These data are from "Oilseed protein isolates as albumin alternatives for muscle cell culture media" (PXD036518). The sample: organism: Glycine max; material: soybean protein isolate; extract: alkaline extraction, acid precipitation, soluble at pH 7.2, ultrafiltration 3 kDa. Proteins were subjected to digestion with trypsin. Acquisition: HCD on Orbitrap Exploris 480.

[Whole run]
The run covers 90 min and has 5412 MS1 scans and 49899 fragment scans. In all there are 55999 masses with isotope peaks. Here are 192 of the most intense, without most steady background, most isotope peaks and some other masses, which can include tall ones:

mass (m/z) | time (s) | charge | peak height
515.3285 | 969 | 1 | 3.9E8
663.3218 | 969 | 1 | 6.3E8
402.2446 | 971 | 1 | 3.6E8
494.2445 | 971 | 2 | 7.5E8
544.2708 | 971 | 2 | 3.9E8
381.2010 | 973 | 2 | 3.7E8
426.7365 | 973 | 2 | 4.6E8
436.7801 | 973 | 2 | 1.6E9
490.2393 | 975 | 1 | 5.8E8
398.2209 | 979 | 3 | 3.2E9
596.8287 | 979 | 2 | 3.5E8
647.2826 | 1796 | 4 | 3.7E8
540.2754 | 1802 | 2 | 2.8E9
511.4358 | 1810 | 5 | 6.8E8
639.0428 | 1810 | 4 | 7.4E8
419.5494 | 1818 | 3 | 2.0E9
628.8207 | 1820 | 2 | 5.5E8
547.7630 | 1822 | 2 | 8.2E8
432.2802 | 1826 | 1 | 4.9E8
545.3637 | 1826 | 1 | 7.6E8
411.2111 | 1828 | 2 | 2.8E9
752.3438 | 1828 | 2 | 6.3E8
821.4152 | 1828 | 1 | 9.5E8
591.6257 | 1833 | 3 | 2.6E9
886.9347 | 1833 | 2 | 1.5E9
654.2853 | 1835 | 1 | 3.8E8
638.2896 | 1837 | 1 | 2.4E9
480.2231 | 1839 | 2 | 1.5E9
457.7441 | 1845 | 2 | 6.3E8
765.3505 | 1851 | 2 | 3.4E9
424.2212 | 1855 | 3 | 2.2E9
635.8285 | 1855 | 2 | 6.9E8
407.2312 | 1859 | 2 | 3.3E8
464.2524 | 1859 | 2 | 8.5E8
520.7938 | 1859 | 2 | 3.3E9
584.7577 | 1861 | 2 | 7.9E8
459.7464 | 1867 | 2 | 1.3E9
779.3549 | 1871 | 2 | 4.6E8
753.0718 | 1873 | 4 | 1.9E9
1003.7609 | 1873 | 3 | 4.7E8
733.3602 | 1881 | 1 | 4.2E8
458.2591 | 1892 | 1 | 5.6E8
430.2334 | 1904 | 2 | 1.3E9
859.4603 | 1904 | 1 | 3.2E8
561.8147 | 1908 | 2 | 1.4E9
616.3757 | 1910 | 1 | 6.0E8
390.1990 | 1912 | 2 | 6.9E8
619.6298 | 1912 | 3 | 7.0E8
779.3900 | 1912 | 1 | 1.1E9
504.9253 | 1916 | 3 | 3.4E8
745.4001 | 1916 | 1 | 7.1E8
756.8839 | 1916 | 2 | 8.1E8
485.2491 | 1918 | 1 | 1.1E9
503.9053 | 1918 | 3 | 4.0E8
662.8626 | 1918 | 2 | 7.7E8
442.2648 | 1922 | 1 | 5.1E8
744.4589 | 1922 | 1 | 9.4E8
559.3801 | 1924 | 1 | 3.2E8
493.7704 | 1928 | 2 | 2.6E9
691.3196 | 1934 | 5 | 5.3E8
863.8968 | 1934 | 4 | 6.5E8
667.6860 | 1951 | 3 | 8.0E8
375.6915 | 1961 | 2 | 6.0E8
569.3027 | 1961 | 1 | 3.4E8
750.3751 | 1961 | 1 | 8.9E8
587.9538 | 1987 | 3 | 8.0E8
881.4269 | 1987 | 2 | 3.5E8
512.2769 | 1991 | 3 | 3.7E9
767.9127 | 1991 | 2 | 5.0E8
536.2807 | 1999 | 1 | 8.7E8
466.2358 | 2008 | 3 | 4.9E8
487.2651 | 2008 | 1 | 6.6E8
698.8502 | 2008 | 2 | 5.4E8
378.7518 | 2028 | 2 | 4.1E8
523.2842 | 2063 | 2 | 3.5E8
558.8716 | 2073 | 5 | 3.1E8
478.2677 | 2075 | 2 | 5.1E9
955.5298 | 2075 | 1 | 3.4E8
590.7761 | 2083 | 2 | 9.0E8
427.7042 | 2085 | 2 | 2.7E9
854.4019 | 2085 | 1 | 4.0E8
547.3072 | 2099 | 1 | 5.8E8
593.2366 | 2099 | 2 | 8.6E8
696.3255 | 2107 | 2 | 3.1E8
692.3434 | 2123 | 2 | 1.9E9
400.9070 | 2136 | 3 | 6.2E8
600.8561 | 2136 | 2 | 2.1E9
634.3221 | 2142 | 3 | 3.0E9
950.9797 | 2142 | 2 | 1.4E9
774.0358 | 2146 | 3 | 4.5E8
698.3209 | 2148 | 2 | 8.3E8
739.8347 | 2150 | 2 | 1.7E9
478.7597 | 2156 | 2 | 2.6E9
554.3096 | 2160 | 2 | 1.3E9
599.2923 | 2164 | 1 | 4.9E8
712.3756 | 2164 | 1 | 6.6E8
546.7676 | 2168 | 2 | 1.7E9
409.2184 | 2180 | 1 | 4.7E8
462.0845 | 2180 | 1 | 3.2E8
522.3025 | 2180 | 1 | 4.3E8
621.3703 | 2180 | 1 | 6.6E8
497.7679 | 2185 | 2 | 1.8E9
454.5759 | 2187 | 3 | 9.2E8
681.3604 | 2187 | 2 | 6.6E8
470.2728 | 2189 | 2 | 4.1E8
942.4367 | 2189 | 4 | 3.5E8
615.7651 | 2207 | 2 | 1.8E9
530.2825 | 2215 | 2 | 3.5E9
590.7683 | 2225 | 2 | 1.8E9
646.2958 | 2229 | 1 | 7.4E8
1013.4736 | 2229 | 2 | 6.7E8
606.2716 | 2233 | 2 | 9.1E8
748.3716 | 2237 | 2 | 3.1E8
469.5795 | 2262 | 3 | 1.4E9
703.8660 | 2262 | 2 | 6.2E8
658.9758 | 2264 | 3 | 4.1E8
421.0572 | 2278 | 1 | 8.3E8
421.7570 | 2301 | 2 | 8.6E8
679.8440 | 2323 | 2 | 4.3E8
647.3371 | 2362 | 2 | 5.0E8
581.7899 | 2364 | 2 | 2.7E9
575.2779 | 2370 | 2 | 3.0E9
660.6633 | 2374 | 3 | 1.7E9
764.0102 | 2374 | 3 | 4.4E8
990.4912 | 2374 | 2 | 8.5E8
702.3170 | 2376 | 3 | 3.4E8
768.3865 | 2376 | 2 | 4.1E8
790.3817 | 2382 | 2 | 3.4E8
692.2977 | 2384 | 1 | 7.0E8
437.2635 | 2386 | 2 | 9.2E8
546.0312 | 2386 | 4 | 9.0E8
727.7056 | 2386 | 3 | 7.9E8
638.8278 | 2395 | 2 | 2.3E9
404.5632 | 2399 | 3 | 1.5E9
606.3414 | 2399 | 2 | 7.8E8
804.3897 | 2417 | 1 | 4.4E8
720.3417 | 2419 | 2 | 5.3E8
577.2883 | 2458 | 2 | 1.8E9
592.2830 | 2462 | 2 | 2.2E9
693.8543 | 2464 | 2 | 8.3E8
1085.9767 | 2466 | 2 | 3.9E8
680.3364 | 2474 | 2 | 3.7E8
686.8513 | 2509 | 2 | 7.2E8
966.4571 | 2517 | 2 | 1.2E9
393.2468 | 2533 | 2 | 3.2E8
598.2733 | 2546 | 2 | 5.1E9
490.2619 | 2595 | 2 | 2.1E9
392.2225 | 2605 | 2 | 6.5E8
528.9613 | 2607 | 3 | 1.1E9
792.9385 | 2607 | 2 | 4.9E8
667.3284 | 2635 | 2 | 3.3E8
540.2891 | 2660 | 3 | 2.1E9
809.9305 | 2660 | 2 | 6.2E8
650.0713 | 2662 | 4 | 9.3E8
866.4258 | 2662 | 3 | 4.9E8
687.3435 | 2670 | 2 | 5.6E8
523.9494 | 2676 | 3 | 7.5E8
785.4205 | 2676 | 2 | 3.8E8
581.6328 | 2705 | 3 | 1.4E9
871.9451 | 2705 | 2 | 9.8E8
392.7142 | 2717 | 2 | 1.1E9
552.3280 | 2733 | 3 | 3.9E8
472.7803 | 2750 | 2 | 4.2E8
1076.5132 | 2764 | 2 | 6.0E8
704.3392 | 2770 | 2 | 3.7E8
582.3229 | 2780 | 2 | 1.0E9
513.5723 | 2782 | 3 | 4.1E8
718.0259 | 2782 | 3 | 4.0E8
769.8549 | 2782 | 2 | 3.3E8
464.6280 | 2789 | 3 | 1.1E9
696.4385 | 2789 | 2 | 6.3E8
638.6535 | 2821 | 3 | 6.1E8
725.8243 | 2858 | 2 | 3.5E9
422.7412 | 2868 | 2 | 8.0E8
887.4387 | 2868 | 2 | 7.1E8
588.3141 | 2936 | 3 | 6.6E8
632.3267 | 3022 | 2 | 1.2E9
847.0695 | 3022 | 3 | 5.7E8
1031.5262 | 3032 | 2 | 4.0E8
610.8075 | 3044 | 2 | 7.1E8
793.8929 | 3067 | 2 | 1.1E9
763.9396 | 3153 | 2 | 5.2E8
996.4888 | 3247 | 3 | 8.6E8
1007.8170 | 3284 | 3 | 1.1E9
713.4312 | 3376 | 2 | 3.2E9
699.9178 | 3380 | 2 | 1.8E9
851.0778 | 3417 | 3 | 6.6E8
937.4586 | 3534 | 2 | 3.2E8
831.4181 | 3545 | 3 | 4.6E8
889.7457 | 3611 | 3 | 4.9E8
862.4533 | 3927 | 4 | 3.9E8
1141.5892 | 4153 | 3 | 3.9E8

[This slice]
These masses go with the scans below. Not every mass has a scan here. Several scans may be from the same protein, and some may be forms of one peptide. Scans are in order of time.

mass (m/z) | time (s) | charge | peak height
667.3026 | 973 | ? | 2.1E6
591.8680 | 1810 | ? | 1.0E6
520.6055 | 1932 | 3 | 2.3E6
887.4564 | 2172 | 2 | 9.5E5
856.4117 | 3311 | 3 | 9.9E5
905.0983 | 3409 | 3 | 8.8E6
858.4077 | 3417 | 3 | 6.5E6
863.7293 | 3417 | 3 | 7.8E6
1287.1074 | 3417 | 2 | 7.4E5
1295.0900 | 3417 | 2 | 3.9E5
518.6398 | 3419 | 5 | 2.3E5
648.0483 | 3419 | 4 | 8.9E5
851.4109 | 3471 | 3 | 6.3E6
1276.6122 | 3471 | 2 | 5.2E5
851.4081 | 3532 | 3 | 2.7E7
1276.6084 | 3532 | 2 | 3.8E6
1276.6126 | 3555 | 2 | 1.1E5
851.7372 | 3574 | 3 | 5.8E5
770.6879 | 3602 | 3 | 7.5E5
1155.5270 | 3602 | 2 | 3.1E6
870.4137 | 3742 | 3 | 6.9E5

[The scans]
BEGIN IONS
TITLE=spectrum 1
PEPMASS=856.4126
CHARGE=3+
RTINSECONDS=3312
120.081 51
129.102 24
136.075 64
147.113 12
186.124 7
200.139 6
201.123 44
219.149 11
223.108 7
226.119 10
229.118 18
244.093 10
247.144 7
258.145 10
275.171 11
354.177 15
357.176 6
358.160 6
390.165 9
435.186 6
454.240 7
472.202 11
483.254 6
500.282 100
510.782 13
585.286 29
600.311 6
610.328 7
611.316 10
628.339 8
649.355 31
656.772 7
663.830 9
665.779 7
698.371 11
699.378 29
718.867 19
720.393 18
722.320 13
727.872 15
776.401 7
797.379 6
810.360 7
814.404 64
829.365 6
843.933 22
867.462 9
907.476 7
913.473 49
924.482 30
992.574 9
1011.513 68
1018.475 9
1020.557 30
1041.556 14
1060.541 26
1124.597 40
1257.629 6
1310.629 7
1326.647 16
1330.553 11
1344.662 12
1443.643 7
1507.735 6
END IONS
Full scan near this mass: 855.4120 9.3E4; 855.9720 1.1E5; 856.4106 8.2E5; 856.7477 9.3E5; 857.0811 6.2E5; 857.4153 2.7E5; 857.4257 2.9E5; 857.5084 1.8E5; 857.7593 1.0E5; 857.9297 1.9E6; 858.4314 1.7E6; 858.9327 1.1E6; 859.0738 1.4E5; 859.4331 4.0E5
Ions assigned:
| m/z | ion |
|---|---|
| 147.11 | y1 |
| 649.36 | y5 |
| 720.39 | y6 |
| 867.46 | y7 |
| 924.48 | y8 |
| 1011.51 | y9 |
| 1124.60 | y10 |
| 186.12 | b2 |
| 829.37 | b7 |
| 1330.55 | b12 |
| 665.78 | b12^2 |
| 1443.64 | b13 |
| 722.32 | b13^2 |
| 129.10 | y1-18 |
| 656.77 | b12-18^2 |
| 258.15 | internal LSG |
| 390.17 | internal P[+15.9949]EF |
| 120.08 | Imm-F |
Proposed peptides: {"GKQQEEENEGSNILSGFAP[+15.9949]EFLK": 0.70}
From: Glycinin G2 (GY2, P04405), if the peptide is right

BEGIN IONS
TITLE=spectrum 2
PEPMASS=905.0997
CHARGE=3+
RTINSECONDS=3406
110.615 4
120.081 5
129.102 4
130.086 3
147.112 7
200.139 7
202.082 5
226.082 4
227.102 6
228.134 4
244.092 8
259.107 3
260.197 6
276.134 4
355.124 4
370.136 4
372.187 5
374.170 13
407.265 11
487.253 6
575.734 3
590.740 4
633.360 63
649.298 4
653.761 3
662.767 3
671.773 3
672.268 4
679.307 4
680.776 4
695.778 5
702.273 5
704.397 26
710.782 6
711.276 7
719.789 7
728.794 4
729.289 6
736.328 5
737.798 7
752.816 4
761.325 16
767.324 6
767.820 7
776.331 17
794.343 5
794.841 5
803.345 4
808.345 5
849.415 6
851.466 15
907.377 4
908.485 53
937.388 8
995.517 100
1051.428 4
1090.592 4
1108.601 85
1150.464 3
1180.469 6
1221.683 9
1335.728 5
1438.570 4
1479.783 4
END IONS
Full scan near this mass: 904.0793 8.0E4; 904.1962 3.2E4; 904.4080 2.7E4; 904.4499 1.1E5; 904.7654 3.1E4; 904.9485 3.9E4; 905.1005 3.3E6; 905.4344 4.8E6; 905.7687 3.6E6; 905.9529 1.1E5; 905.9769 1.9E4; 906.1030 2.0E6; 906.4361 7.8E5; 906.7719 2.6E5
Ions assigned:
| m/z | ion |
|---|---|
| 147.11 | y1 |
| 260.20 | y2 |
| 407.27 | y3 |
| 633.36 | y5 |
| 704.40 | y6 |
| 851.47 | y7 |
| 908.49 | y8 |
| 995.52 | y9 |
| 1108.60 | y10 |
| 1221.68 | y11 |
| 1335.73 | y12 |
| 1479.78 | y14 |
| 803.35 | b13^2 |
| 129.10 | y1-18 |
| 130.09 | y1-17 |
| 1090.59 | y10-18 |
| 680.78 | b11-18^2 |
| 737.80 | b12-18^2 |
| 794.34 | b13-18^2 |
| 200.14 | internal NI-28 |
| 202.08 | internal SN |
| 226.08 | internal EN-18 |
| 227.10 | internal PE |
| 228.13 | internal NI |
| 244.09 | internal EN |
| 276.13 | internal GFA |
| 372.19 | internal GSNI |
| 374.17 | internal PEF |
| 487.25 | internal PEFL |
| 120.08 | Imm-F |
| 794.84 | b13-18^2 iso1 |
Proposed peptides: {"GK[+162.0528]QQEEENEGSNILSGFAPEFLK": 0.90}
From: Glycinin G2 (GY2, P04405)

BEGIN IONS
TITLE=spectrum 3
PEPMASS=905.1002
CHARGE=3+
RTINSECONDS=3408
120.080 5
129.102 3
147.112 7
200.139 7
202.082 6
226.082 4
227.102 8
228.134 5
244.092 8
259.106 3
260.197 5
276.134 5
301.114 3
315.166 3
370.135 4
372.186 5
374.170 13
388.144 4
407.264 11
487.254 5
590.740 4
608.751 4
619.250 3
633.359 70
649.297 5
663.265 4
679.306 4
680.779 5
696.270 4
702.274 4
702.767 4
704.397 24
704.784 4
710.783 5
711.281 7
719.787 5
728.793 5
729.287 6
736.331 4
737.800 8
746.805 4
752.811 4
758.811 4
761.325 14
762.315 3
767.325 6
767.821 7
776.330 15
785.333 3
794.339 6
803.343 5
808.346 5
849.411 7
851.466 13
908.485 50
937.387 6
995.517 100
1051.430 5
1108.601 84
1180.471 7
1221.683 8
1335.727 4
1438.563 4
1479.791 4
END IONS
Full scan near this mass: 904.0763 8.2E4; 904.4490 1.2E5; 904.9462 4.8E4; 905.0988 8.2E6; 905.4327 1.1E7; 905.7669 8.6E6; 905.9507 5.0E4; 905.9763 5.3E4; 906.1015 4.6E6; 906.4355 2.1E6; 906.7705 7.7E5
The same precursor as scan 2 and at about the same time. Shared peaks include that scan's y6, y7, y8, y9, y10, y11, y12 and y14.
Ions assigned:
| m/z | ion |
|---|---|
| 147.11 | y1 |
| 260.20 | y2 |
| 407.26 | y3 |
| 633.36 | y5 |
| 704.40 | y6 |
| 851.47 | y7 |
| 908.49 | y8 |
| 995.52 | y9 |
| 1108.60 | y10 |
| 1221.68 | y11 |
| 1335.73 | y12 |
| 1479.79 | y14 |
| 746.81 | b12^2 |
| 803.34 | b13^2 |
| 129.10 | y1-18 |
| 608.75 | b9-18^2 |
| 680.78 | b11-18^2 |
| 737.80 | b12-18^2 |
| 794.34 | b13-18^2 |
| 200.14 | internal NI-28 |
| 202.08 | internal SN |
| 226.08 | internal EN-18 |
| 227.10 | internal PE |
| 228.13 | internal NI |
| 244.09 | internal EN |
| 276.13 | internal GFA |
| 301.11 | internal NEG |
| 315.17 | internal SNI |
| 372.19 | internal GSNI |
| 374.17 | internal PEF |
| 388.14 | internal NEGS |
| 487.25 | internal PEFL |
| 120.08 | Imm-F |
Proposed peptides: {"GK[+162.0528]QQEEENEGSNILSGFAPEFLK": 0.90}
From: Glycinin G2 (GY2, P04405)

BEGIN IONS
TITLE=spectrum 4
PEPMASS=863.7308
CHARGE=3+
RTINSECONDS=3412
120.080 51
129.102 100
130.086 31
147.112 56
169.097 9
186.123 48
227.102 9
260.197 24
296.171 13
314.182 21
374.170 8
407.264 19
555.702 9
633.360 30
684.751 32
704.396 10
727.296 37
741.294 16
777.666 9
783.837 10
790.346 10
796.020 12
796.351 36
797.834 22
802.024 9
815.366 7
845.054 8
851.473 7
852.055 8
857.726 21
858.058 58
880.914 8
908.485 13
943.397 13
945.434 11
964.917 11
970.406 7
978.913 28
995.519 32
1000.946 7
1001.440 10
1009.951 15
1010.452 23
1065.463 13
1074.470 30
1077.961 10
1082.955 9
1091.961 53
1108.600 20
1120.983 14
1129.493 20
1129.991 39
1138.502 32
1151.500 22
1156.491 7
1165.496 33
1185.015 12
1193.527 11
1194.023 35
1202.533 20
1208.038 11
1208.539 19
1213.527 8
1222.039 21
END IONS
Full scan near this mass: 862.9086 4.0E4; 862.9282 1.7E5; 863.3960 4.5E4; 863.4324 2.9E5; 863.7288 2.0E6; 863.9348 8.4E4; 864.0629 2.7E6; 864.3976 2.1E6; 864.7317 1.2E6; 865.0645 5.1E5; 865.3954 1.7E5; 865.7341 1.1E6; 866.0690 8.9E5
Relative to scan 2, the neutral mass is about 124.11 Da lighter. The peaks in common include that scan's y1, y2, y3, y5, y6, y8, y9 and y10. Moved by the same mass, divided by the ion's charge: that scan's b13^2 to 741.29.
Ions assigned:
| m/z | ion |
|---|---|
| 147.11 | y1 |
| 260.20 | y2 |
| 407.26 | y3 |
| 633.36 | y5 |
| 704.40 | y6 |
| 908.49 | y8 |
| 995.52 | y9 |
| 1108.60 | y10 |
| 880.91 | y16^2 |
| 945.43 | y17^2 |
| 1009.95 | y18^2 |
| 1074.47 | y19^2 |
| 1138.50 | y20^2 |
| 1202.53 | y21^2 |
| 802.02 | y21^3 |
| 186.12 | b2 |
| 314.18 | b3 |
| 555.70 | b9^2 |
| 684.75 | b12^2 |
| 741.29 | b13^2 |
| 797.83 | b14^2 |
| 978.91 | b18^2 |
| 1091.96 | b20^2 |
| 1165.50 | b21^2 |
| 1222.04 | b22^2 |
| 129.10 | y1-18 |
| 130.09 | y1-17 |
| 1000.95 | y18-18^2 |
| 1001.44 | y18-17^2 |
| 1065.46 | y19-18^2 |
| 1129.49 | y20-18^2 |
| 1129.99 | y20-17^2 |
| 1193.53 | y21-18^2 |
| 1194.02 | y21-17^2 |
| 169.10 | b2-17 |
| 296.17 | b3-18 |
| 970.41 | b18-17^2 |
| 1082.96 | b20-18^2 |
| 1156.49 | b21-18^2 |
| 1213.53 | b22-17^2 |
| 857.73 | prec-18^3 |
| 858.06 | prec-17^3 |
| 227.10 | internal PE |
| 374.17 | internal PEF |
| 120.08 | Imm-F |
| 1010.45 | y18^2 iso1 |
Proposed peptides: {"GKQQEEENEGSNILSGFAPEFLK with a calcium ion in place of two protons (+37.947 Da) (unlocalised)": 0.90}
From: Glycinin G2 (GY2, P04405)

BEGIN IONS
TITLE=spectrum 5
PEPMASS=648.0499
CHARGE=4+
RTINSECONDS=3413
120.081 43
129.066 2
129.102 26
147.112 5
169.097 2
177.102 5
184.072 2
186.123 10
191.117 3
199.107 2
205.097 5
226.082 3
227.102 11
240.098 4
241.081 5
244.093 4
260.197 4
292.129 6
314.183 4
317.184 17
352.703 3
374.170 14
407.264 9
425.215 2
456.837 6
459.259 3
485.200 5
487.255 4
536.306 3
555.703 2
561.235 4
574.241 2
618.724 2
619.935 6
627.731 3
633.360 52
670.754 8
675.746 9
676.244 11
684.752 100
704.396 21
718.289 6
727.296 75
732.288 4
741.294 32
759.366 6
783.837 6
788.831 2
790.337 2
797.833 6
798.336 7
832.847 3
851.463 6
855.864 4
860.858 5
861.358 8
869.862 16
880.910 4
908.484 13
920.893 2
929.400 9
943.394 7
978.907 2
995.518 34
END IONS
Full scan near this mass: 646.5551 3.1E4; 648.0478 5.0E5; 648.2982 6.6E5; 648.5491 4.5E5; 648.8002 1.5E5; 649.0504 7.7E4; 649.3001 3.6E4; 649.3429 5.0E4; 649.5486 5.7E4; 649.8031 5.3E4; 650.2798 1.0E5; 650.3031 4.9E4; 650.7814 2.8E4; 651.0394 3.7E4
The same neutral mass as scan 4, at another charge and at about the same time. The peaks in common include scan 4's y1, y2, y3, y5, y6, y8, y9 and y16^2.
Ions assigned:
| m/z | ion |
|---|---|
| 147.11 | y1 |
| 260.20 | y2 |
| 407.26 | y3 |
| 536.31 | y4 |
| 633.36 | y5 |
| 317.18 | y5^2 |
| 704.40 | y6 |
| 352.70 | y6^2 |
| 851.46 | y7 |
| 908.48 | y8 |
| 995.52 | y9 |
| 880.91 | y16^2 |
| 186.12 | b2 |
| 314.18 | b3 |
| 555.70 | b9^2 |
| 627.73 | b11^2 |
| 684.75 | b12^2 |
| 741.29 | b13^2 |
| 797.83 | b14^2 |
| 869.86 | b16^2 |
| 978.91 | b18^2 |
| 129.10 | y1-18 |
| 169.10 | b2-17 |
| 425.22 | b4-17 |
| 618.72 | b11-18^2 |
| 675.75 | b12-18^2 |
| 676.24 | b12-17^2 |
| 732.29 | b13-18^2 |
| 788.83 | b14-18^2 |
| 860.86 | b16-18^2 |
| 177.10 | internal GF-28 |
| 199.11 | internal PE-28 |
| 205.10 | internal GF |
| 226.08 | internal EN-18 |
| 227.10 | internal PE |
| 244.09 | internal EN |
| 292.13 | internal SGF |
| 374.17 | internal PEF |
| 487.26 | internal PEFL |
| 120.08 | Imm-F |
| 798.34 | b14^2 iso1 |
| 861.36 | b16-18^2 iso1 |
Proposed peptides: {"GKQQEEENEGSNILSGFAPEFLK, carrying a calcium ion in place of two protons (+37.947 Da) at an undetermined site": 0.90}
From: Glycinin G2 (GY2, P04405)

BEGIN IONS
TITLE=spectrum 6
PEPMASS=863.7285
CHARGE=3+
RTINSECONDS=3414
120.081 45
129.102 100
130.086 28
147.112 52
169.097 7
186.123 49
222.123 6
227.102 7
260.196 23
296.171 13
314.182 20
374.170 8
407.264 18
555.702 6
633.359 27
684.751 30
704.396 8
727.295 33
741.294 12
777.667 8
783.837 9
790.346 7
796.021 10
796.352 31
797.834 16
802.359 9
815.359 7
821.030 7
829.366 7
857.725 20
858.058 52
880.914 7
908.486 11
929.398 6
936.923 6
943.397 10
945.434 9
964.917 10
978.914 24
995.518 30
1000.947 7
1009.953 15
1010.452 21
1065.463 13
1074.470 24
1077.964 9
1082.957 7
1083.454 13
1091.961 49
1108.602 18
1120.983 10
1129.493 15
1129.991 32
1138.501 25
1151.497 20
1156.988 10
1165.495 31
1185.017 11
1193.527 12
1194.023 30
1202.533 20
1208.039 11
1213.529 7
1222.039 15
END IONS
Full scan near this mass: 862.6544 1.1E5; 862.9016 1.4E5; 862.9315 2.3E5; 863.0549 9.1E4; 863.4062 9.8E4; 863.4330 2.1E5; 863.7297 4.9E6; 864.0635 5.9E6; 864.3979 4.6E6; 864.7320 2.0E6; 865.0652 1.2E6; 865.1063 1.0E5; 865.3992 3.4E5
Same neutral mass as scan 5, at another charge and at about the same time. Recurring here: that scan's y1, y2, y3, y5, y6, y8, y9 and y16^2.
Ions assigned:
| m/z | ion |
|---|---|
| 147.11 | y1 |
| 260.20 | y2 |
| 407.26 | y3 |
| 633.36 | y5 |
| 704.40 | y6 |
| 908.49 | y8 |
| 995.52 | y9 |
| 1108.60 | y10 |
| 880.91 | y16^2 |
| 945.43 | y17^2 |
| 1009.95 | y18^2 |
| 1074.47 | y19^2 |
| 1138.50 | y20^2 |
| 1202.53 | y21^2 |
| 186.12 | b2 |
| 314.18 | b3 |
| 829.37 | b7 |
| 555.70 | b9^2 |
| 684.75 | b12^2 |
| 741.29 | b13^2 |
| 797.83 | b14^2 |
| 978.91 | b18^2 |
| 1091.96 | b20^2 |
| 1165.50 | b21^2 |
| 1222.04 | b22^2 |
| 129.10 | y1-18 |
| 130.09 | y1-17 |
| 936.92 | y17-17^2 |
| 1000.95 | y18-18^2 |
| 1065.46 | y19-18^2 |
| 1129.49 | y20-18^2 |
| 1129.99 | y20-17^2 |
| 1193.53 | y21-18^2 |
| 1194.02 | y21-17^2 |
| 169.10 | b2-17 |
| 296.17 | b3-18 |
| 1082.96 | b20-18^2 |
| 1083.45 | b20-17^2 |
| 1156.99 | b21-17^2 |
| 1213.53 | b22-17^2 |
| 857.73 | prec-18^3 |
| 858.06 | prec-17^3 |
| 227.10 | internal PE |
| 374.17 | internal PEF |
| 120.08 | Imm-F |
| 1010.45 | y18^2 iso1 |
Proposed peptides: {"GKQQEEENEGSNILSGFAPEFLK plus a calcium ion in place of two protons (+37.947 Da), site not determined": 0.90}
From: Glycinin G2 (GY2, P04405)

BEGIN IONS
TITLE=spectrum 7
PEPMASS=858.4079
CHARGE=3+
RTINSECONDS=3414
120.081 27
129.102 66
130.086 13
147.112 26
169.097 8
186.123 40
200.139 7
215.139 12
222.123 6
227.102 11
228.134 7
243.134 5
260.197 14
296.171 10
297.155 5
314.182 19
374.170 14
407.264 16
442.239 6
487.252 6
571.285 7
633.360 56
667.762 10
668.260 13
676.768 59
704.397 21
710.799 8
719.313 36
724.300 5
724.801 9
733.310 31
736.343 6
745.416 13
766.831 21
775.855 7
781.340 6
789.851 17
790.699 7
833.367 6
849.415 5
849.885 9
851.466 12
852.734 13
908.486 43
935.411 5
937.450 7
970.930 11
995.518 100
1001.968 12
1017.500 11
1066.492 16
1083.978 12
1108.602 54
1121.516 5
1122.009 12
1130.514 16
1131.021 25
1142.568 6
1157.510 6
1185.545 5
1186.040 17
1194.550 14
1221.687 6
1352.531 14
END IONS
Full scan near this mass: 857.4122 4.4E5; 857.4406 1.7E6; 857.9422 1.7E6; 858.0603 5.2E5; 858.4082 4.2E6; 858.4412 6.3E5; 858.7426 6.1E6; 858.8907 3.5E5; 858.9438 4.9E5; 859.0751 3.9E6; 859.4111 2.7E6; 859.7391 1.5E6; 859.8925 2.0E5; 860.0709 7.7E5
Compared with scan 6, the neutral mass is about 15.96 Da lighter. Shared peaks include that scan's y1, y2, y3, y5, y6, y8, y9 and y10. Shifted by that mass, divided by the ion's charge: that scan's b12^2 to 676.77, b13^2 to 733.31, b14^2 to 789.85, b18^2 to 970.93, b20^2 to 1083.98.
Ions assigned:
| m/z | ion |
|---|---|
| 147.11 | y1 |
| 260.20 | y2 |
| 407.26 | y3 |
| 633.36 | y5 |
| 704.40 | y6 |
| 851.47 | y7 |
| 908.49 | y8 |
| 995.52 | y9 |
| 1108.60 | y10 |
| 1221.69 | y11 |
| 937.45 | y17^2 |
| 1001.97 | y18^2 |
| 1066.49 | y19^2 |
| 1130.51 | y20^2 |
| 1194.55 | y21^2 |
| 186.12 | b2 |
| 314.18 | b3 |
| 442.24 | b4 |
| 571.29 | b5 |
| 1352.53 | b12 |
| 676.77 | b12^2 |
| 733.31 | b13^2 |
| 789.85 | b14^2 |
| 833.37 | b15^2 |
| 935.41 | b17^2 |
| 970.93 | b18^2 |
| 1083.98 | b20^2 |
| 1157.51 | b21^2 |
| 129.10 | y1-18 |
| 130.09 | y1-17 |
| 1121.52 | y20-18^2 |
| 1122.01 | y20-17^2 |
| 1185.55 | y21-18^2 |
| 1186.04 | y21-17^2 |
| 169.10 | b2-17 |
| 296.17 | b3-18 |
| 297.16 | b3-17 |
| 667.76 | b12-18^2 |
| 668.26 | b12-17^2 |
| 724.30 | b13-18^2 |
| 724.80 | b13-17^2 |
| 781.34 | b14-17^2 |
| 852.73 | prec-17^3 |
| 200.14 | internal NI-28 |
| 227.10 | internal PE |
| 228.13 | internal NI |
| 374.17 | internal PEF |
| 487.25 | internal PEFL |
| 120.08 | Imm-F |
| 1131.02 | y20^2 iso1 |
Proposed peptides: {"GKQQEEENEGSNILSGFAPEFLK + a sodium ion in place of a proton (+21.982 Da) (site open)": 0.90}
From: Glycinin G2 (GY2, P04405)

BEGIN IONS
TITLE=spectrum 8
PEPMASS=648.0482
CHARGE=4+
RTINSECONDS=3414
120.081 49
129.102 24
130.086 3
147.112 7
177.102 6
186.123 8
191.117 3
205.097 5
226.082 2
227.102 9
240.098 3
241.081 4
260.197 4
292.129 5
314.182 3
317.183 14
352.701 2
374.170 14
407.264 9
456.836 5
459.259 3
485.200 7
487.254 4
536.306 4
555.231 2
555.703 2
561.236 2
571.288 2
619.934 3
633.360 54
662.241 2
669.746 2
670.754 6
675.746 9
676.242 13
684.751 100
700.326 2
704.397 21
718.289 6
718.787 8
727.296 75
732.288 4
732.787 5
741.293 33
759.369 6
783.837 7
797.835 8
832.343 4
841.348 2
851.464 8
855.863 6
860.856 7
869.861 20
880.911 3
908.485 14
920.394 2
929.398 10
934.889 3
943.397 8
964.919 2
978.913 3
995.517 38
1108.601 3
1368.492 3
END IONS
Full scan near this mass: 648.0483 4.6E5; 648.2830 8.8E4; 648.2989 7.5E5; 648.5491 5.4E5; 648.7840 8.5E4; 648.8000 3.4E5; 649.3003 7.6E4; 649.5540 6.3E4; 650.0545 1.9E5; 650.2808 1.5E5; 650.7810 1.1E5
Same neutral mass as scan 6, at another charge and at about the same time. The peaks in common include scan 6's y2, y3, y5, y6, y8, y9, y10 and y16^2.
Ions assigned:
| m/z | ion |
|---|---|
| 147.11 | y1 |
| 260.20 | y2 |
| 407.26 | y3 |
| 536.31 | y4 |
| 633.36 | y5 |
| 317.18 | y5^2 |
| 704.40 | y6 |
| 352.70 | y6^2 |
| 851.46 | y7 |
| 908.49 | y8 |
| 995.52 | y9 |
| 1108.60 | y10 |
| 880.91 | y16^2 |
| 186.12 | b2 |
| 314.18 | b3 |
| 571.29 | b5 |
| 700.33 | b6 |
| 555.70 | b9^2 |
| 1368.49 | b12 |
| 684.75 | b12^2 |
| 741.29 | b13^2 |
| 797.84 | b14^2 |
| 841.35 | b15^2 |
| 869.86 | b16^2 |
| 978.91 | b18^2 |
| 129.10 | y1-18 |
| 130.09 | y1-17 |
| 675.75 | b12-18^2 |
| 676.24 | b12-17^2 |
| 732.29 | b13-18^2 |
| 732.79 | b13-17^2 |
| 832.34 | b15-18^2 |
| 860.86 | b16-18^2 |
| 934.89 | b17-17^2 |
| 177.10 | internal GF-28 |
| 205.10 | internal GF |
| 227.10 | internal PE |
| 292.13 | internal SGF |
| 374.17 | internal PEF |
| 487.25 | internal PEFL |
| 120.08 | Imm-F |
Proposed peptides: {"GKQQEEENEGSNILSGFAPEFLK + a calcium ion in place of two protons (+37.947 Da) (site open)": 0.90}
From: Glycinin G2 (GY2, P04405)

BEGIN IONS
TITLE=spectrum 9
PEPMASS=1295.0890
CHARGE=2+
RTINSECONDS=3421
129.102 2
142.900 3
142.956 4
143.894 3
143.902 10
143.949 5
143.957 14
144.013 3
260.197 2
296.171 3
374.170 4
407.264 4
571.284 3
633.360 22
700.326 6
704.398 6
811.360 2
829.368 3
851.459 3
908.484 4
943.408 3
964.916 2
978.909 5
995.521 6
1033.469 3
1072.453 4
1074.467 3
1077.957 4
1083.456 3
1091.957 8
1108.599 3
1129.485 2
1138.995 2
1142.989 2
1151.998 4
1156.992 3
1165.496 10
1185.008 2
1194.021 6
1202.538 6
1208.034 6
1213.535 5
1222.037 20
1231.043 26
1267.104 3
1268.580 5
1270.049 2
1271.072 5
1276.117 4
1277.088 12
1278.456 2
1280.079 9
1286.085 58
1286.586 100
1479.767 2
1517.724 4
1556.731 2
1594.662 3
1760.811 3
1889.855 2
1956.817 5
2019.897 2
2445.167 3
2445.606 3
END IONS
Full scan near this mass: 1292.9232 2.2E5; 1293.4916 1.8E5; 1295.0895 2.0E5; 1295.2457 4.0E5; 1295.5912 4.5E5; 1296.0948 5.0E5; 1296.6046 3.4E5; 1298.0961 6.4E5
The same neutral mass as scan 6, at another charge and at about the same time. The peaks in common include scan 6's y3, y5, y6, y8, y9, y10, y19^2 and y21^2.
Ions assigned:
| m/z | ion |
|---|---|
| 260.20 | y2 |
| 407.26 | y3 |
| 633.36 | y5 |
| 704.40 | y6 |
| 851.46 | y7 |
| 908.48 | y8 |
| 995.52 | y9 |
| 1108.60 | y10 |
| 1479.77 | y14 |
| 1760.81 | y16 |
| 1889.86 | y17 |
| 1074.47 | y19^2 |
| 1202.54 | y21^2 |
| 571.28 | b5 |
| 700.33 | b6 |
| 829.37 | b7 |
| 943.41 | b8 |
| 1594.66 | b14 |
| 1956.82 | b18 |
| 978.91 | b18^2 |
| 1091.96 | b20^2 |
| 1165.50 | b21^2 |
| 1222.04 | b22^2 |
| 129.10 | y1-18 |
| 1129.49 | y20-18^2 |
| 1194.02 | y21-17^2 |
| 296.17 | b3-18 |
| 811.36 | b7-18 |
| 1083.46 | b20-17^2 |
| 1156.99 | b21-17^2 |
| 1213.54 | b22-17^2 |
| 1286.09 | prec-18^2 |
| 1286.59 | prec-17^2 |
| 374.17 | internal PEF |
Proposed peptides: {"GKQQEEENEGSNILSGFAPEFLK with a calcium ion in place of two protons (+37.947 Da) (unlocalised)": 0.90}
From: Glycinin G2 (GY2, P04405)

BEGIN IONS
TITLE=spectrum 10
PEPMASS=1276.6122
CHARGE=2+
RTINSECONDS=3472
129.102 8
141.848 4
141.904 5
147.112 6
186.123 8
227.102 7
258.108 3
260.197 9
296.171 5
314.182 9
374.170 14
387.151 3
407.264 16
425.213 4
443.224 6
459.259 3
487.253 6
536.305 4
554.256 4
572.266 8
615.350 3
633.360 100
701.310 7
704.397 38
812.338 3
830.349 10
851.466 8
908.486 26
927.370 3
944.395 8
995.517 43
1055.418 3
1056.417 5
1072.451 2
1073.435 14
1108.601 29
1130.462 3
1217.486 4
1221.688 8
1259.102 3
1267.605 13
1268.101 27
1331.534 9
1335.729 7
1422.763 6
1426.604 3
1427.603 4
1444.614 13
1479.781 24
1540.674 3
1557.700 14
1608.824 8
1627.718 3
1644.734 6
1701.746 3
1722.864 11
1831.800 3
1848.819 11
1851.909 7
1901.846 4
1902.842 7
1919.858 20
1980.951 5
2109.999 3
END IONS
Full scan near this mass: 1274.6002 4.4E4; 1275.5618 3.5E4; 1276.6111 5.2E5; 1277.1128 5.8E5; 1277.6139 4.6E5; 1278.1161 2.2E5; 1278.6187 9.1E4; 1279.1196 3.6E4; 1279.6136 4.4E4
Relative to scan 7, the neutral mass is about 20.99 Da lighter. The peaks in common include that scan's y3, y5, y6, y7, y8, y9, y10 and y11. Moved by the same mass: that scan's b12 to 1331.53.
Ions assigned:
| m/z | ion |
|---|---|
| 147.11 | y1 |
| 260.20 | y2 |
| 407.26 | y3 |
| 536.31 | y4 |
| 633.36 | y5 |
| 704.40 | y6 |
| 851.47 | y7 |
| 908.49 | y8 |
| 995.52 | y9 |
| 1108.60 | y10 |
| 1221.69 | y11 |
| 1335.73 | y12 |
| 1422.76 | y13 |
| 1479.78 | y14 |
| 1608.82 | y15 |
| 1722.86 | y16 |
| 1851.91 | y17 |
| 1980.95 | y18 |
| 2110.00 | y19 |
| 186.12 | b2 |
| 314.18 | b3 |
| 443.22 | b4 |
| 572.27 | b5 |
| 701.31 | b6 |
| 830.35 | b7 |
| 944.40 | b8 |
| 1073.44 | b9 |
| 1130.46 | b10 |
| 1217.49 | b11 |
| 1331.53 | b12 |
| 1444.61 | b13 |
| 1557.70 | b14 |
| 1644.73 | b15 |
| 1701.75 | b16 |
| 1848.82 | b17 |
| 1919.86 | b18 |
| 129.10 | y1-18 |
| 615.35 | y5-18 |
| 296.17 | b3-18 |
| 425.21 | b4-18 |
| 554.26 | b5-18 |
| 812.34 | b7-18 |
| 927.37 | b8-17 |
| 1055.42 | b9-18 |
| 1056.42 | b9-17 |
| 1426.60 | b13-18 |
| 1540.67 | b14-17 |
| 1627.72 | b15-17 |
| 1831.80 | b17-17 |
| 1901.85 | b18-18 |
| 1902.84 | b18-17 |
| 1267.61 | prec-18^2 |
| 1268.10 | prec-17^2 |
| 227.10 | internal PE |
| 258.11 | internal QQ[+0.9840] |
| 374.17 | internal PEF |
| 387.15 | internal QQ[+0.9840]E |
| 487.25 | internal PEFL |
| 1427.60 | b13-18 iso1 |
Proposed peptides: {"GKQQ[+0.9840]EEENEGSNILSGFAPEFLK": 0.99}
From: Glycinin G2 (GY2, P04405)

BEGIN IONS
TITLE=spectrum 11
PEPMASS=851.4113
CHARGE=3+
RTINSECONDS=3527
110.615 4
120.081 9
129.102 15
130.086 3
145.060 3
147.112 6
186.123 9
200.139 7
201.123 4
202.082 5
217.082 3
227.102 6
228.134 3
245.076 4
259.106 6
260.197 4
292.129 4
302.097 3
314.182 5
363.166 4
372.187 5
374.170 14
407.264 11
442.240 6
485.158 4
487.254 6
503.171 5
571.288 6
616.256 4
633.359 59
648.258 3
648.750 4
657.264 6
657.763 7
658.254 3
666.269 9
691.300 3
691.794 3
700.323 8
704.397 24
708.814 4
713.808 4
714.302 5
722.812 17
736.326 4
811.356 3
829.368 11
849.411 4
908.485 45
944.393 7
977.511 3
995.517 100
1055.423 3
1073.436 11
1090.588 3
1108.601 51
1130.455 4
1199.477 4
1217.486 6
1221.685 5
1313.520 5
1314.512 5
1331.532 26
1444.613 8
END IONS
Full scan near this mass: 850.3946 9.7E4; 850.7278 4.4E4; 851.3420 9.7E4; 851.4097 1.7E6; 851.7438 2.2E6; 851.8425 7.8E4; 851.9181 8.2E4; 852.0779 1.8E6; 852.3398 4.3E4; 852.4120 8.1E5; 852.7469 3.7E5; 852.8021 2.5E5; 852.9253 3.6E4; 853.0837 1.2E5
The same neutral mass as scan 10, in a different charge state. A modification may sit on another residue here, which would move the fragments between the two sites. The peaks in common include scan 10's y2, y3, y5, y6, y8, y9, y10 and y11.
Ions assigned:
| m/z | ion |
|---|---|
| 147.11 | y1 |
| 260.20 | y2 |
| 407.26 | y3 |
| 633.36 | y5 |
| 704.40 | y6 |
| 908.49 | y8 |
| 995.52 | y9 |
| 1108.60 | y10 |
| 1221.69 | y11 |
| 186.12 | b2 |
| 314.18 | b3 |
| 442.24 | b4 |
| 571.29 | b5 |
| 700.32 | b6 |
| 829.37 | b7 |
| 944.39 | b8 |
| 1073.44 | b9 |
| 1130.46 | b10 |
| 1217.49 | b11 |
| 1331.53 | b12 |
| 666.27 | b12^2 |
| 1444.61 | b13 |
| 722.81 | b13^2 |
| 129.10 | y1-18 |
| 130.09 | y1-17 |
| 977.51 | y9-18 |
| 1090.59 | y10-18 |
| 811.36 | b7-18 |
| 1055.42 | b9-18 |
| 1199.48 | b11-18 |
| 1313.52 | b12-18 |
| 1314.51 | b12-17 |
| 657.26 | b12-18^2 |
| 657.76 | b12-17^2 |
| 713.81 | b13-18^2 |
| 714.30 | b13-17^2 |
| 145.06 | internal GS |
| 200.14 | internal NI-28 |
| 201.12 | internal LS |
| 202.08 | internal SN |
| 217.08 | internal EN[+0.9840]-28 |
| 227.10 | internal PE |
| 228.13 | internal NI |
| 245.08 | internal EN[+0.9840] |
| 292.13 | internal SGF |
| 302.10 | internal N[+0.9840]EG |
| 363.17 | internal SGFA |
| 372.19 | internal GSNI |
| 374.17 | internal PEF |
| 487.25 | internal PEFL |
| 120.08 | Imm-F |
Proposed peptides: {"GKQQEEEN[+0.9840]EGSNILSGFAPEFLK": 0.99}
From: Glycinin G2 (GY2, P04405)

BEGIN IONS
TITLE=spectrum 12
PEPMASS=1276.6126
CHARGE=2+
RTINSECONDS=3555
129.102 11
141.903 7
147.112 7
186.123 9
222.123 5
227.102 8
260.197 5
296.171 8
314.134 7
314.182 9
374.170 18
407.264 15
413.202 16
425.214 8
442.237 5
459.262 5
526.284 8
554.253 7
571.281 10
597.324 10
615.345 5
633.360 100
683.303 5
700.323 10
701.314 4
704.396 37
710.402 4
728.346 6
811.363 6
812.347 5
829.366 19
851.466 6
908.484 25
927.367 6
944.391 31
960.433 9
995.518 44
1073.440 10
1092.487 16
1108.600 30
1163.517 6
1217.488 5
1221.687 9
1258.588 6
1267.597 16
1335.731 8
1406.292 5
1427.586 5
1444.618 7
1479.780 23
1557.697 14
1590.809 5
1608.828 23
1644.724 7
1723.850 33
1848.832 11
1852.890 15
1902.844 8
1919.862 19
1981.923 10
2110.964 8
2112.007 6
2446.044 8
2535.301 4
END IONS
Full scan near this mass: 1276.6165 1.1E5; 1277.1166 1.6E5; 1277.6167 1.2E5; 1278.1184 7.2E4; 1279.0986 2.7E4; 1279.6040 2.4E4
The same precursor as scan 10. A modification may sit on another residue here, which would move the fragments between the two sites. Shared peaks include scan 10's y7, y8, y9, y10, y11, y12, y14 and y15.
Ions assigned:
| m/z | ion |
|---|---|
| 147.11 | y1 |
| 260.20 | y2 |
| 407.26 | y3 |
| 633.36 | y5 |
| 704.40 | y6 |
| 851.47 | y7 |
| 908.48 | y8 |
| 995.52 | y9 |
| 1108.60 | y10 |
| 1221.69 | y11 |
| 1335.73 | y12 |
| 1479.78 | y14 |
| 1608.83 | y15 |
| 1723.85 | y16 |
| 1852.89 | y17 |
| 1981.92 | y18 |
| 2110.96 | y19 |
| 186.12 | b2 |
| 314.18 | b3 |
| 442.24 | b4 |
| 571.28 | b5 |
| 700.32 | b6 |
| 829.37 | b7 |
| 944.39 | b8 |
| 1073.44 | b9 |
| 1217.49 | b11 |
| 1444.62 | b13 |
| 1557.70 | b14 |
| 1644.72 | b15 |
| 1848.83 | b17 |
| 1919.86 | b18 |
| 960.43 | b18^2 |
| 129.10 | y1-18 |
| 615.35 | y5-18 |
| 1590.81 | y15-18 |
| 296.17 | b3-18 |
| 425.21 | b4-17 |
| 554.25 | b5-17 |
| 683.30 | b6-17 |
| 811.36 | b7-18 |
| 812.35 | b7-17 |
| 927.37 | b8-17 |
| 1427.59 | b13-17 |
| 1902.84 | b18-17 |
| 1267.60 | prec-18^2 |
| 227.10 | internal PE |
| 374.17 | internal PEF |
Proposed peptides: {"GKQQEEEN[+0.9840]EGSNILSGFAPEFLK": 0.99}
From: Glycinin G2 (GY2, P04405)

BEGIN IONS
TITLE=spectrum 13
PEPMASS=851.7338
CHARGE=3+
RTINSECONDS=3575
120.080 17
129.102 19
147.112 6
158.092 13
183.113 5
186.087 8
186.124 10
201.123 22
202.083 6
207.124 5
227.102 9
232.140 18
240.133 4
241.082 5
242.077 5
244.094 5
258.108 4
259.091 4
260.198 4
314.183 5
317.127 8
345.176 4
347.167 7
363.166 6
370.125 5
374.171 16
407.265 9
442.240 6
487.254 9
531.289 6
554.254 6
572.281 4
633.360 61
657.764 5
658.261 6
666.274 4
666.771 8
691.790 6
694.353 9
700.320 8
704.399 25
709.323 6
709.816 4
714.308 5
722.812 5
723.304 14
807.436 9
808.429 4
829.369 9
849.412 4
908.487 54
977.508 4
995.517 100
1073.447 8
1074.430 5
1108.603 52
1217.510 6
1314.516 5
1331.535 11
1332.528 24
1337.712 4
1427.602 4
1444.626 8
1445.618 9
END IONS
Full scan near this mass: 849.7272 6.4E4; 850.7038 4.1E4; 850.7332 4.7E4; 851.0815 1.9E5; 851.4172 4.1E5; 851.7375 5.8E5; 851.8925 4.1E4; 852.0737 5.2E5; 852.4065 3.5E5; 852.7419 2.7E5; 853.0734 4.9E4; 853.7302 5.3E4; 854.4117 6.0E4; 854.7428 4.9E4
Against scan 11, this peptide measures about 0.97 Da heavier. Recurring here: that scan's y1, y2, y3, y5, y6, y8, y9 and y10. Shifted by that mass, divided by the ion's charge: scan 11's b12 to 1332.53, b13^2 to 723.30.
Ions assigned:
| m/z | ion |
|---|---|
| 147.11 | y1 |
| 260.20 | y2 |
| 407.27 | y3 |
| 633.36 | y5 |
| 704.40 | y6 |
| 908.49 | y8 |
| 995.52 | y9 |
| 1108.60 | y10 |
| 186.12 | b2 |
| 314.18 | b3 |
| 442.24 | b4 |
| 700.32 | b6 |
| 829.37 | b7 |
| 1073.45 | b9 |
| 1217.51 | b11 |
| 1332.53 | b12 |
| 666.77 | b12^2 |
| 1445.62 | b13 |
| 723.30 | b13^2 |
| 129.10 | y1-18 |
| 977.51 | y9-18 |
| 554.25 | b5-17 |
| 1314.52 | b12-18 |
| 657.76 | b12-18^2 |
| 658.26 | b12-17^2 |
| 1427.60 | b13-18 |
| 714.31 | b13-18^2 |
| 183.11 | internal LS-18 |
| 201.12 | internal LS |
| 227.10 | internal PE |
| 241.08 | internal EE-18 |
| 258.11 | internal QE |
| 259.09 | internal EE |
| 363.17 | internal SGFA |
| 374.17 | internal PEF |
| 487.25 | internal PEFL |
| 120.08 | Imm-F |
Proposed peptides: {"GKQQEEEN[+0.9840]EGSN[+0.9840]ILSGFAPEFLK": 0.90, "GKQQEEEN[+0.9840]EGSNILSGFAPEFLK selected as M+1": 0.05}
From: Glycinin G2 (GY2, P04405)

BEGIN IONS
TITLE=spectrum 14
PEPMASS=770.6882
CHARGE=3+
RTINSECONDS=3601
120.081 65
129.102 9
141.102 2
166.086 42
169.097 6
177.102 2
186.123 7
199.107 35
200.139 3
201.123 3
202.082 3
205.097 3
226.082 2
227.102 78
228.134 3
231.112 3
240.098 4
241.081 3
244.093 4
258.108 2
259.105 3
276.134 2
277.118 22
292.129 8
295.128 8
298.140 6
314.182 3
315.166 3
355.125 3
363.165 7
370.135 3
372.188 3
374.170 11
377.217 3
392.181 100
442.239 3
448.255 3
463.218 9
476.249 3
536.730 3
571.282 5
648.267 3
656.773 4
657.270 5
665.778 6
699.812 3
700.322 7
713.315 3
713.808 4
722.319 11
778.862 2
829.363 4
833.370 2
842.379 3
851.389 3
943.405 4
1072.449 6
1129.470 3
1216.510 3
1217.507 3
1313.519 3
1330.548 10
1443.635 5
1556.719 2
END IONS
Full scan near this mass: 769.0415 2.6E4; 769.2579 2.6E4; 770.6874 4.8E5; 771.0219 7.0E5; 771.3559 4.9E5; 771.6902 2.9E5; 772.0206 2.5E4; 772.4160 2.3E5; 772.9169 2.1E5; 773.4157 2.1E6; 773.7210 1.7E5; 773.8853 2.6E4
Relative to scan 12, the neutral mass is about 242.17 Da lighter. The peaks in common include that scan's b2, b3, b4, b5, b6 and b7.
Ions assigned:
| m/z | ion |
|---|---|
| 166.09 | y1 |
| 295.13 | y2 |
| 392.18 | y3 |
| 463.22 | y4 |
| 186.12 | b2 |
| 314.18 | b3 |
| 442.24 | b4 |
| 571.28 | b5 |
| 700.32 | b6 |
| 829.36 | b7 |
| 943.41 | b8 |
| 1072.45 | b9 |
| 536.73 | b9^2 |
| 1129.47 | b10 |
| 1216.51 | b11 |
| 1330.55 | b12 |
| 665.78 | b12^2 |
| 1443.64 | b13 |
| 722.32 | b13^2 |
| 1556.72 | b14 |
| 778.86 | b14^2 |
| 277.12 | y2-18 |
| 374.17 | y3-18 |
| 169.10 | b2-17 |
| 1313.52 | b12-17 |
| 656.77 | b12-18^2 |
| 657.27 | b12-17^2 |
| 713.32 | b13-18^2 |
| 713.81 | b13-17^2 |
| 842.38 | b16-17^2 |
| 177.10 | internal GF-28 |
| 199.11 | internal PE-28 |
| 200.14 | internal NI-28 |
| 201.12 | internal LS |
| 202.08 | internal SN |
| 205.10 | internal GF |
| 226.08 | internal EN-18 |
| 227.10 | internal PE |
| 228.13 | internal NI |
| 240.10 | internal QE-18 |
| 244.09 | internal EN |
| 258.11 | internal QE |
| 259.11 | internal GSN |
| 276.13 | internal GFA |
| 292.13 | internal SGF |
| 298.14 | internal APE |
| 315.17 | internal SNI |
| 363.17 | internal SGFA |
| 372.19 | internal GSNI |
| 120.08 | Imm-F |
| 1217.51 | b11 iso1 |
Proposed peptides: {"GKQQEEENEGSNILSGFAPEF": 0.99}
From: Glycinin G2 (GY2, P04405)

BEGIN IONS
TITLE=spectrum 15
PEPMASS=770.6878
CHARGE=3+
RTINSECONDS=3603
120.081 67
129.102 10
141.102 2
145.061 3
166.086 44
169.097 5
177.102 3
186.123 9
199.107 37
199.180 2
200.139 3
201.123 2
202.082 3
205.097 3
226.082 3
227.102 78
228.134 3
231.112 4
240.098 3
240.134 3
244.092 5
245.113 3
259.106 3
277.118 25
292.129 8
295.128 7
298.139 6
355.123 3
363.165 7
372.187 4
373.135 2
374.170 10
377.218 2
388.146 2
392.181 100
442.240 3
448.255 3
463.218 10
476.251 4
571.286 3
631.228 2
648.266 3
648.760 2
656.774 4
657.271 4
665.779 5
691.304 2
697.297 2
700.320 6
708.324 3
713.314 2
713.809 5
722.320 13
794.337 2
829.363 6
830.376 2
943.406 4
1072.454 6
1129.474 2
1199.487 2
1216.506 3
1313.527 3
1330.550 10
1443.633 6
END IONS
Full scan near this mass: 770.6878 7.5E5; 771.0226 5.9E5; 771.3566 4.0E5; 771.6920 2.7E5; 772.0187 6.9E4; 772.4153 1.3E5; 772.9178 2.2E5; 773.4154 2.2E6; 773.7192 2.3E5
The same precursor as scan 14 and at about the same time. Shared peaks include that scan's b12, b12^2, b13, b13^2, y1, y2, y3 and y4.
Ions assigned:
| m/z | ion |
|---|---|
| 166.09 | y1 |
| 295.13 | y2 |
| 392.18 | y3 |
| 463.22 | y4 |
| 186.12 | b2 |
| 442.24 | b4 |
| 571.29 | b5 |
| 700.32 | b6 |
| 829.36 | b7 |
| 943.41 | b8 |
| 1072.45 | b9 |
| 1129.47 | b10 |
| 1216.51 | b11 |
| 1330.55 | b12 |
| 665.78 | b12^2 |
| 1443.63 | b13 |
| 722.32 | b13^2 |
| 277.12 | y2-18 |
| 374.17 | y3-18 |
| 169.10 | b2-17 |
| 1199.49 | b11-17 |
| 1313.53 | b12-17 |
| 656.77 | b12-18^2 |
| 657.27 | b12-17^2 |
| 713.31 | b13-18^2 |
| 713.81 | b13-17^2 |
| 145.06 | internal GS |
| 177.10 | internal GF-28 |
| 199.11 | internal PE-28 |
| 200.14 | internal NI-28 |
| 201.12 | internal LS |
| 202.08 | internal SN |
| 205.10 | internal GF |
| 226.08 | internal EN-18 |
| 227.10 | internal PE |
| 228.13 | internal NI |
| 244.09 | internal EN |
| 292.13 | internal SGF |
| 298.14 | internal APE |
| 355.12 | internal EEN-18 |
| 363.17 | internal SGFA |
| 372.19 | internal GSNI |
| 373.14 | internal EEN |
| 388.15 | internal NEGS |
| 120.08 | Imm-F |
Proposed peptides: {"GKQQEEENEGSNILSGFAPEF": 0.99}
From: Glycinin G2 (GY2, P04405)

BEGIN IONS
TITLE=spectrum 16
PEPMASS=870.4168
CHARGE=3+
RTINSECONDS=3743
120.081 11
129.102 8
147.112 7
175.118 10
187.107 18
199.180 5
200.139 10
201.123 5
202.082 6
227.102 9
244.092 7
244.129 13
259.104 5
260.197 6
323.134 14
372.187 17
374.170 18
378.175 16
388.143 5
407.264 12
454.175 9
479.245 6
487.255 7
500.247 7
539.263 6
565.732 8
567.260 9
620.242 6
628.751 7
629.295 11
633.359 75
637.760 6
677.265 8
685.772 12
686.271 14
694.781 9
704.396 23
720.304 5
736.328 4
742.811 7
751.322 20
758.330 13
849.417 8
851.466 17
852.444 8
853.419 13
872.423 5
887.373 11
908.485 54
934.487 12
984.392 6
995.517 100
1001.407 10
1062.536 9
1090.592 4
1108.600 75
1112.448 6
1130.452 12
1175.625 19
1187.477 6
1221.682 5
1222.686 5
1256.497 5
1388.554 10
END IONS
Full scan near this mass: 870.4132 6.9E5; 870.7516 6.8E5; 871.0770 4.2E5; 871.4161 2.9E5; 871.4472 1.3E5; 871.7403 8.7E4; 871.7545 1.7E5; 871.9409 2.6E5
Compared with scan 4, the neutral mass is about 20.06 Da heavier. Recurring here: that scan's y1, y2, y3, y5, y6, y8, y9 and y10. Shifted by that mass, divided by the ion's charge: that scan's b9^2 to 565.73, b12^2 to 694.78, b13^2 to 751.32.
Ions assigned:
| m/z | ion |
|---|---|
| 147.11 | y1 |
| 260.20 | y2 |
| 407.26 | y3 |
| 633.36 | y5 |
| 704.40 | y6 |
| 851.47 | y7 |
| 908.49 | y8 |
| 995.52 | y9 |
| 1108.60 | y10 |
| 1221.68 | y11 |
| 244.13 | b2 |
| 372.19 | b3 |
| 500.25 | b4 |
| 758.33 | b6 |
| 887.37 | b7 |
| 1001.41 | b8 |
| 1130.45 | b9 |
| 565.73 | b9^2 |
| 1187.48 | b10 |
| 637.76 | b11^2 |
| 1388.55 | b12 |
| 694.78 | b12^2 |
| 751.32 | b13^2 |
| 129.10 | y1-18 |
| 1090.59 | y10-18 |
| 853.42 | y16-17^2 |
| 227.10 | b2-17 |
| 984.39 | b8-17 |
| 1112.45 | b9-18 |
| 1256.50 | b11-18 |
| 628.75 | b11-18^2 |
| 685.77 | b12-18^2 |
| 686.27 | b12-17^2 |
| 742.81 | b13-17^2 |
| 201.12 | internal LS |
| 202.08 | internal SN |
| 244.09 | internal EN |
| 259.10 | internal GSN |
| 374.17 | internal PEF |
| 388.14 | internal NEGS |
| 487.26 | internal PEFL |
| 120.08 | Imm-F |
| 1222.69 | y11 iso1 |
Proposed peptides: {"GK[+58.0055]QQEEENEGSNILSGFAPEFLK": 0.75}
From: Glycinin G2 (GY2, P04405), if the peptide is right

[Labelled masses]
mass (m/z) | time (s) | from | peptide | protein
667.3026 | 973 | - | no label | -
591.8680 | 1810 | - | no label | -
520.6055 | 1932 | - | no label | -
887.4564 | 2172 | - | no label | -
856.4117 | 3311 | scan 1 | GKQQEEENEGSNILSGFAP[+15.9949]EFLK (uncertain) | GY2, if the peptide is right
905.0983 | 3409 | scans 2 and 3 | GK[+162.0528]QQEEENEGSNILSGFAPEFLK | GY2
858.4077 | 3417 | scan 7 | GKQQEEENEGSNILSGFAPEFLK with a sodium ion in place of a proton (+21.982 Da); the site is not settled | GY2
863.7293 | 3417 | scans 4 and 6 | GKQQEEENEGSNILSGFAPEFLK with a calcium ion in place of two protons (+37.947 Da) (unlocalised) | GY2
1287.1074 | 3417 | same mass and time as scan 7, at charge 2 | GKQQEEENEGSNILSGFAPEFLK plus a sodium ion in place of a proton (+21.982 Da), site not determined | GY2
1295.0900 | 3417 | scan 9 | GKQQEEENEGSNILSGFAPEFLK and a calcium ion in place of two protons (+37.947 Da), position not fixed by the fragments | GY2
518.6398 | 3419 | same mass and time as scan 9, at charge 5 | GKQQEEENEGSNILSGFAPEFLK with a calcium ion in place of two protons (+37.947 Da); the site is not settled | GY2
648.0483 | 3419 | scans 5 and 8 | GKQQEEENEGSNILSGFAPEFLK + a calcium ion in place of two protons (+37.947 Da) (site open) | GY2
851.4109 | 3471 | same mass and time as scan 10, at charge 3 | GKQQ[+0.9840]EEENEGSNILSGFAPEFLK | GY2
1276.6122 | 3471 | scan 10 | GKQQ[+0.9840]EEENEGSNILSGFAPEFLK | GY2
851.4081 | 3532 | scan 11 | GKQQEEEN[+0.9840]EGSNILSGFAPEFLK | GY2
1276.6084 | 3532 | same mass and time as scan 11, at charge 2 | GKQQEEEN[+0.9840]EGSNILSGFAPEFLK | GY2
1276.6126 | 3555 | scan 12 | GKQQEEEN[+0.9840]EGSNILSGFAPEFLK | GY2
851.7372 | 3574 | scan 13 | GKQQEEEN[+0.9840]EGSN[+0.9840]ILSGFAPEFLK | GY2
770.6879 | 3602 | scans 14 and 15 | GKQQEEENEGSNILSGFAPEF | GY2
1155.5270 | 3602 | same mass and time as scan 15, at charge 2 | GKQQEEENEGSNILSGFAPEF | GY2
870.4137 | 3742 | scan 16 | GK[+58.0055]QQEEENEGSNILSGFAPEFLK (uncertain) | GY2, if the peptide is right

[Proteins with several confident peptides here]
- Scans 2, 3, 4, 5, 6, 7, 8, 9, 10, 11, 12, 13, 14 and 15: 2 peptides of Glycinin G2 (GY2, P04405). These scans cover residues 205-227 of its 485 residues. Scans 1 and 16 may belong here too.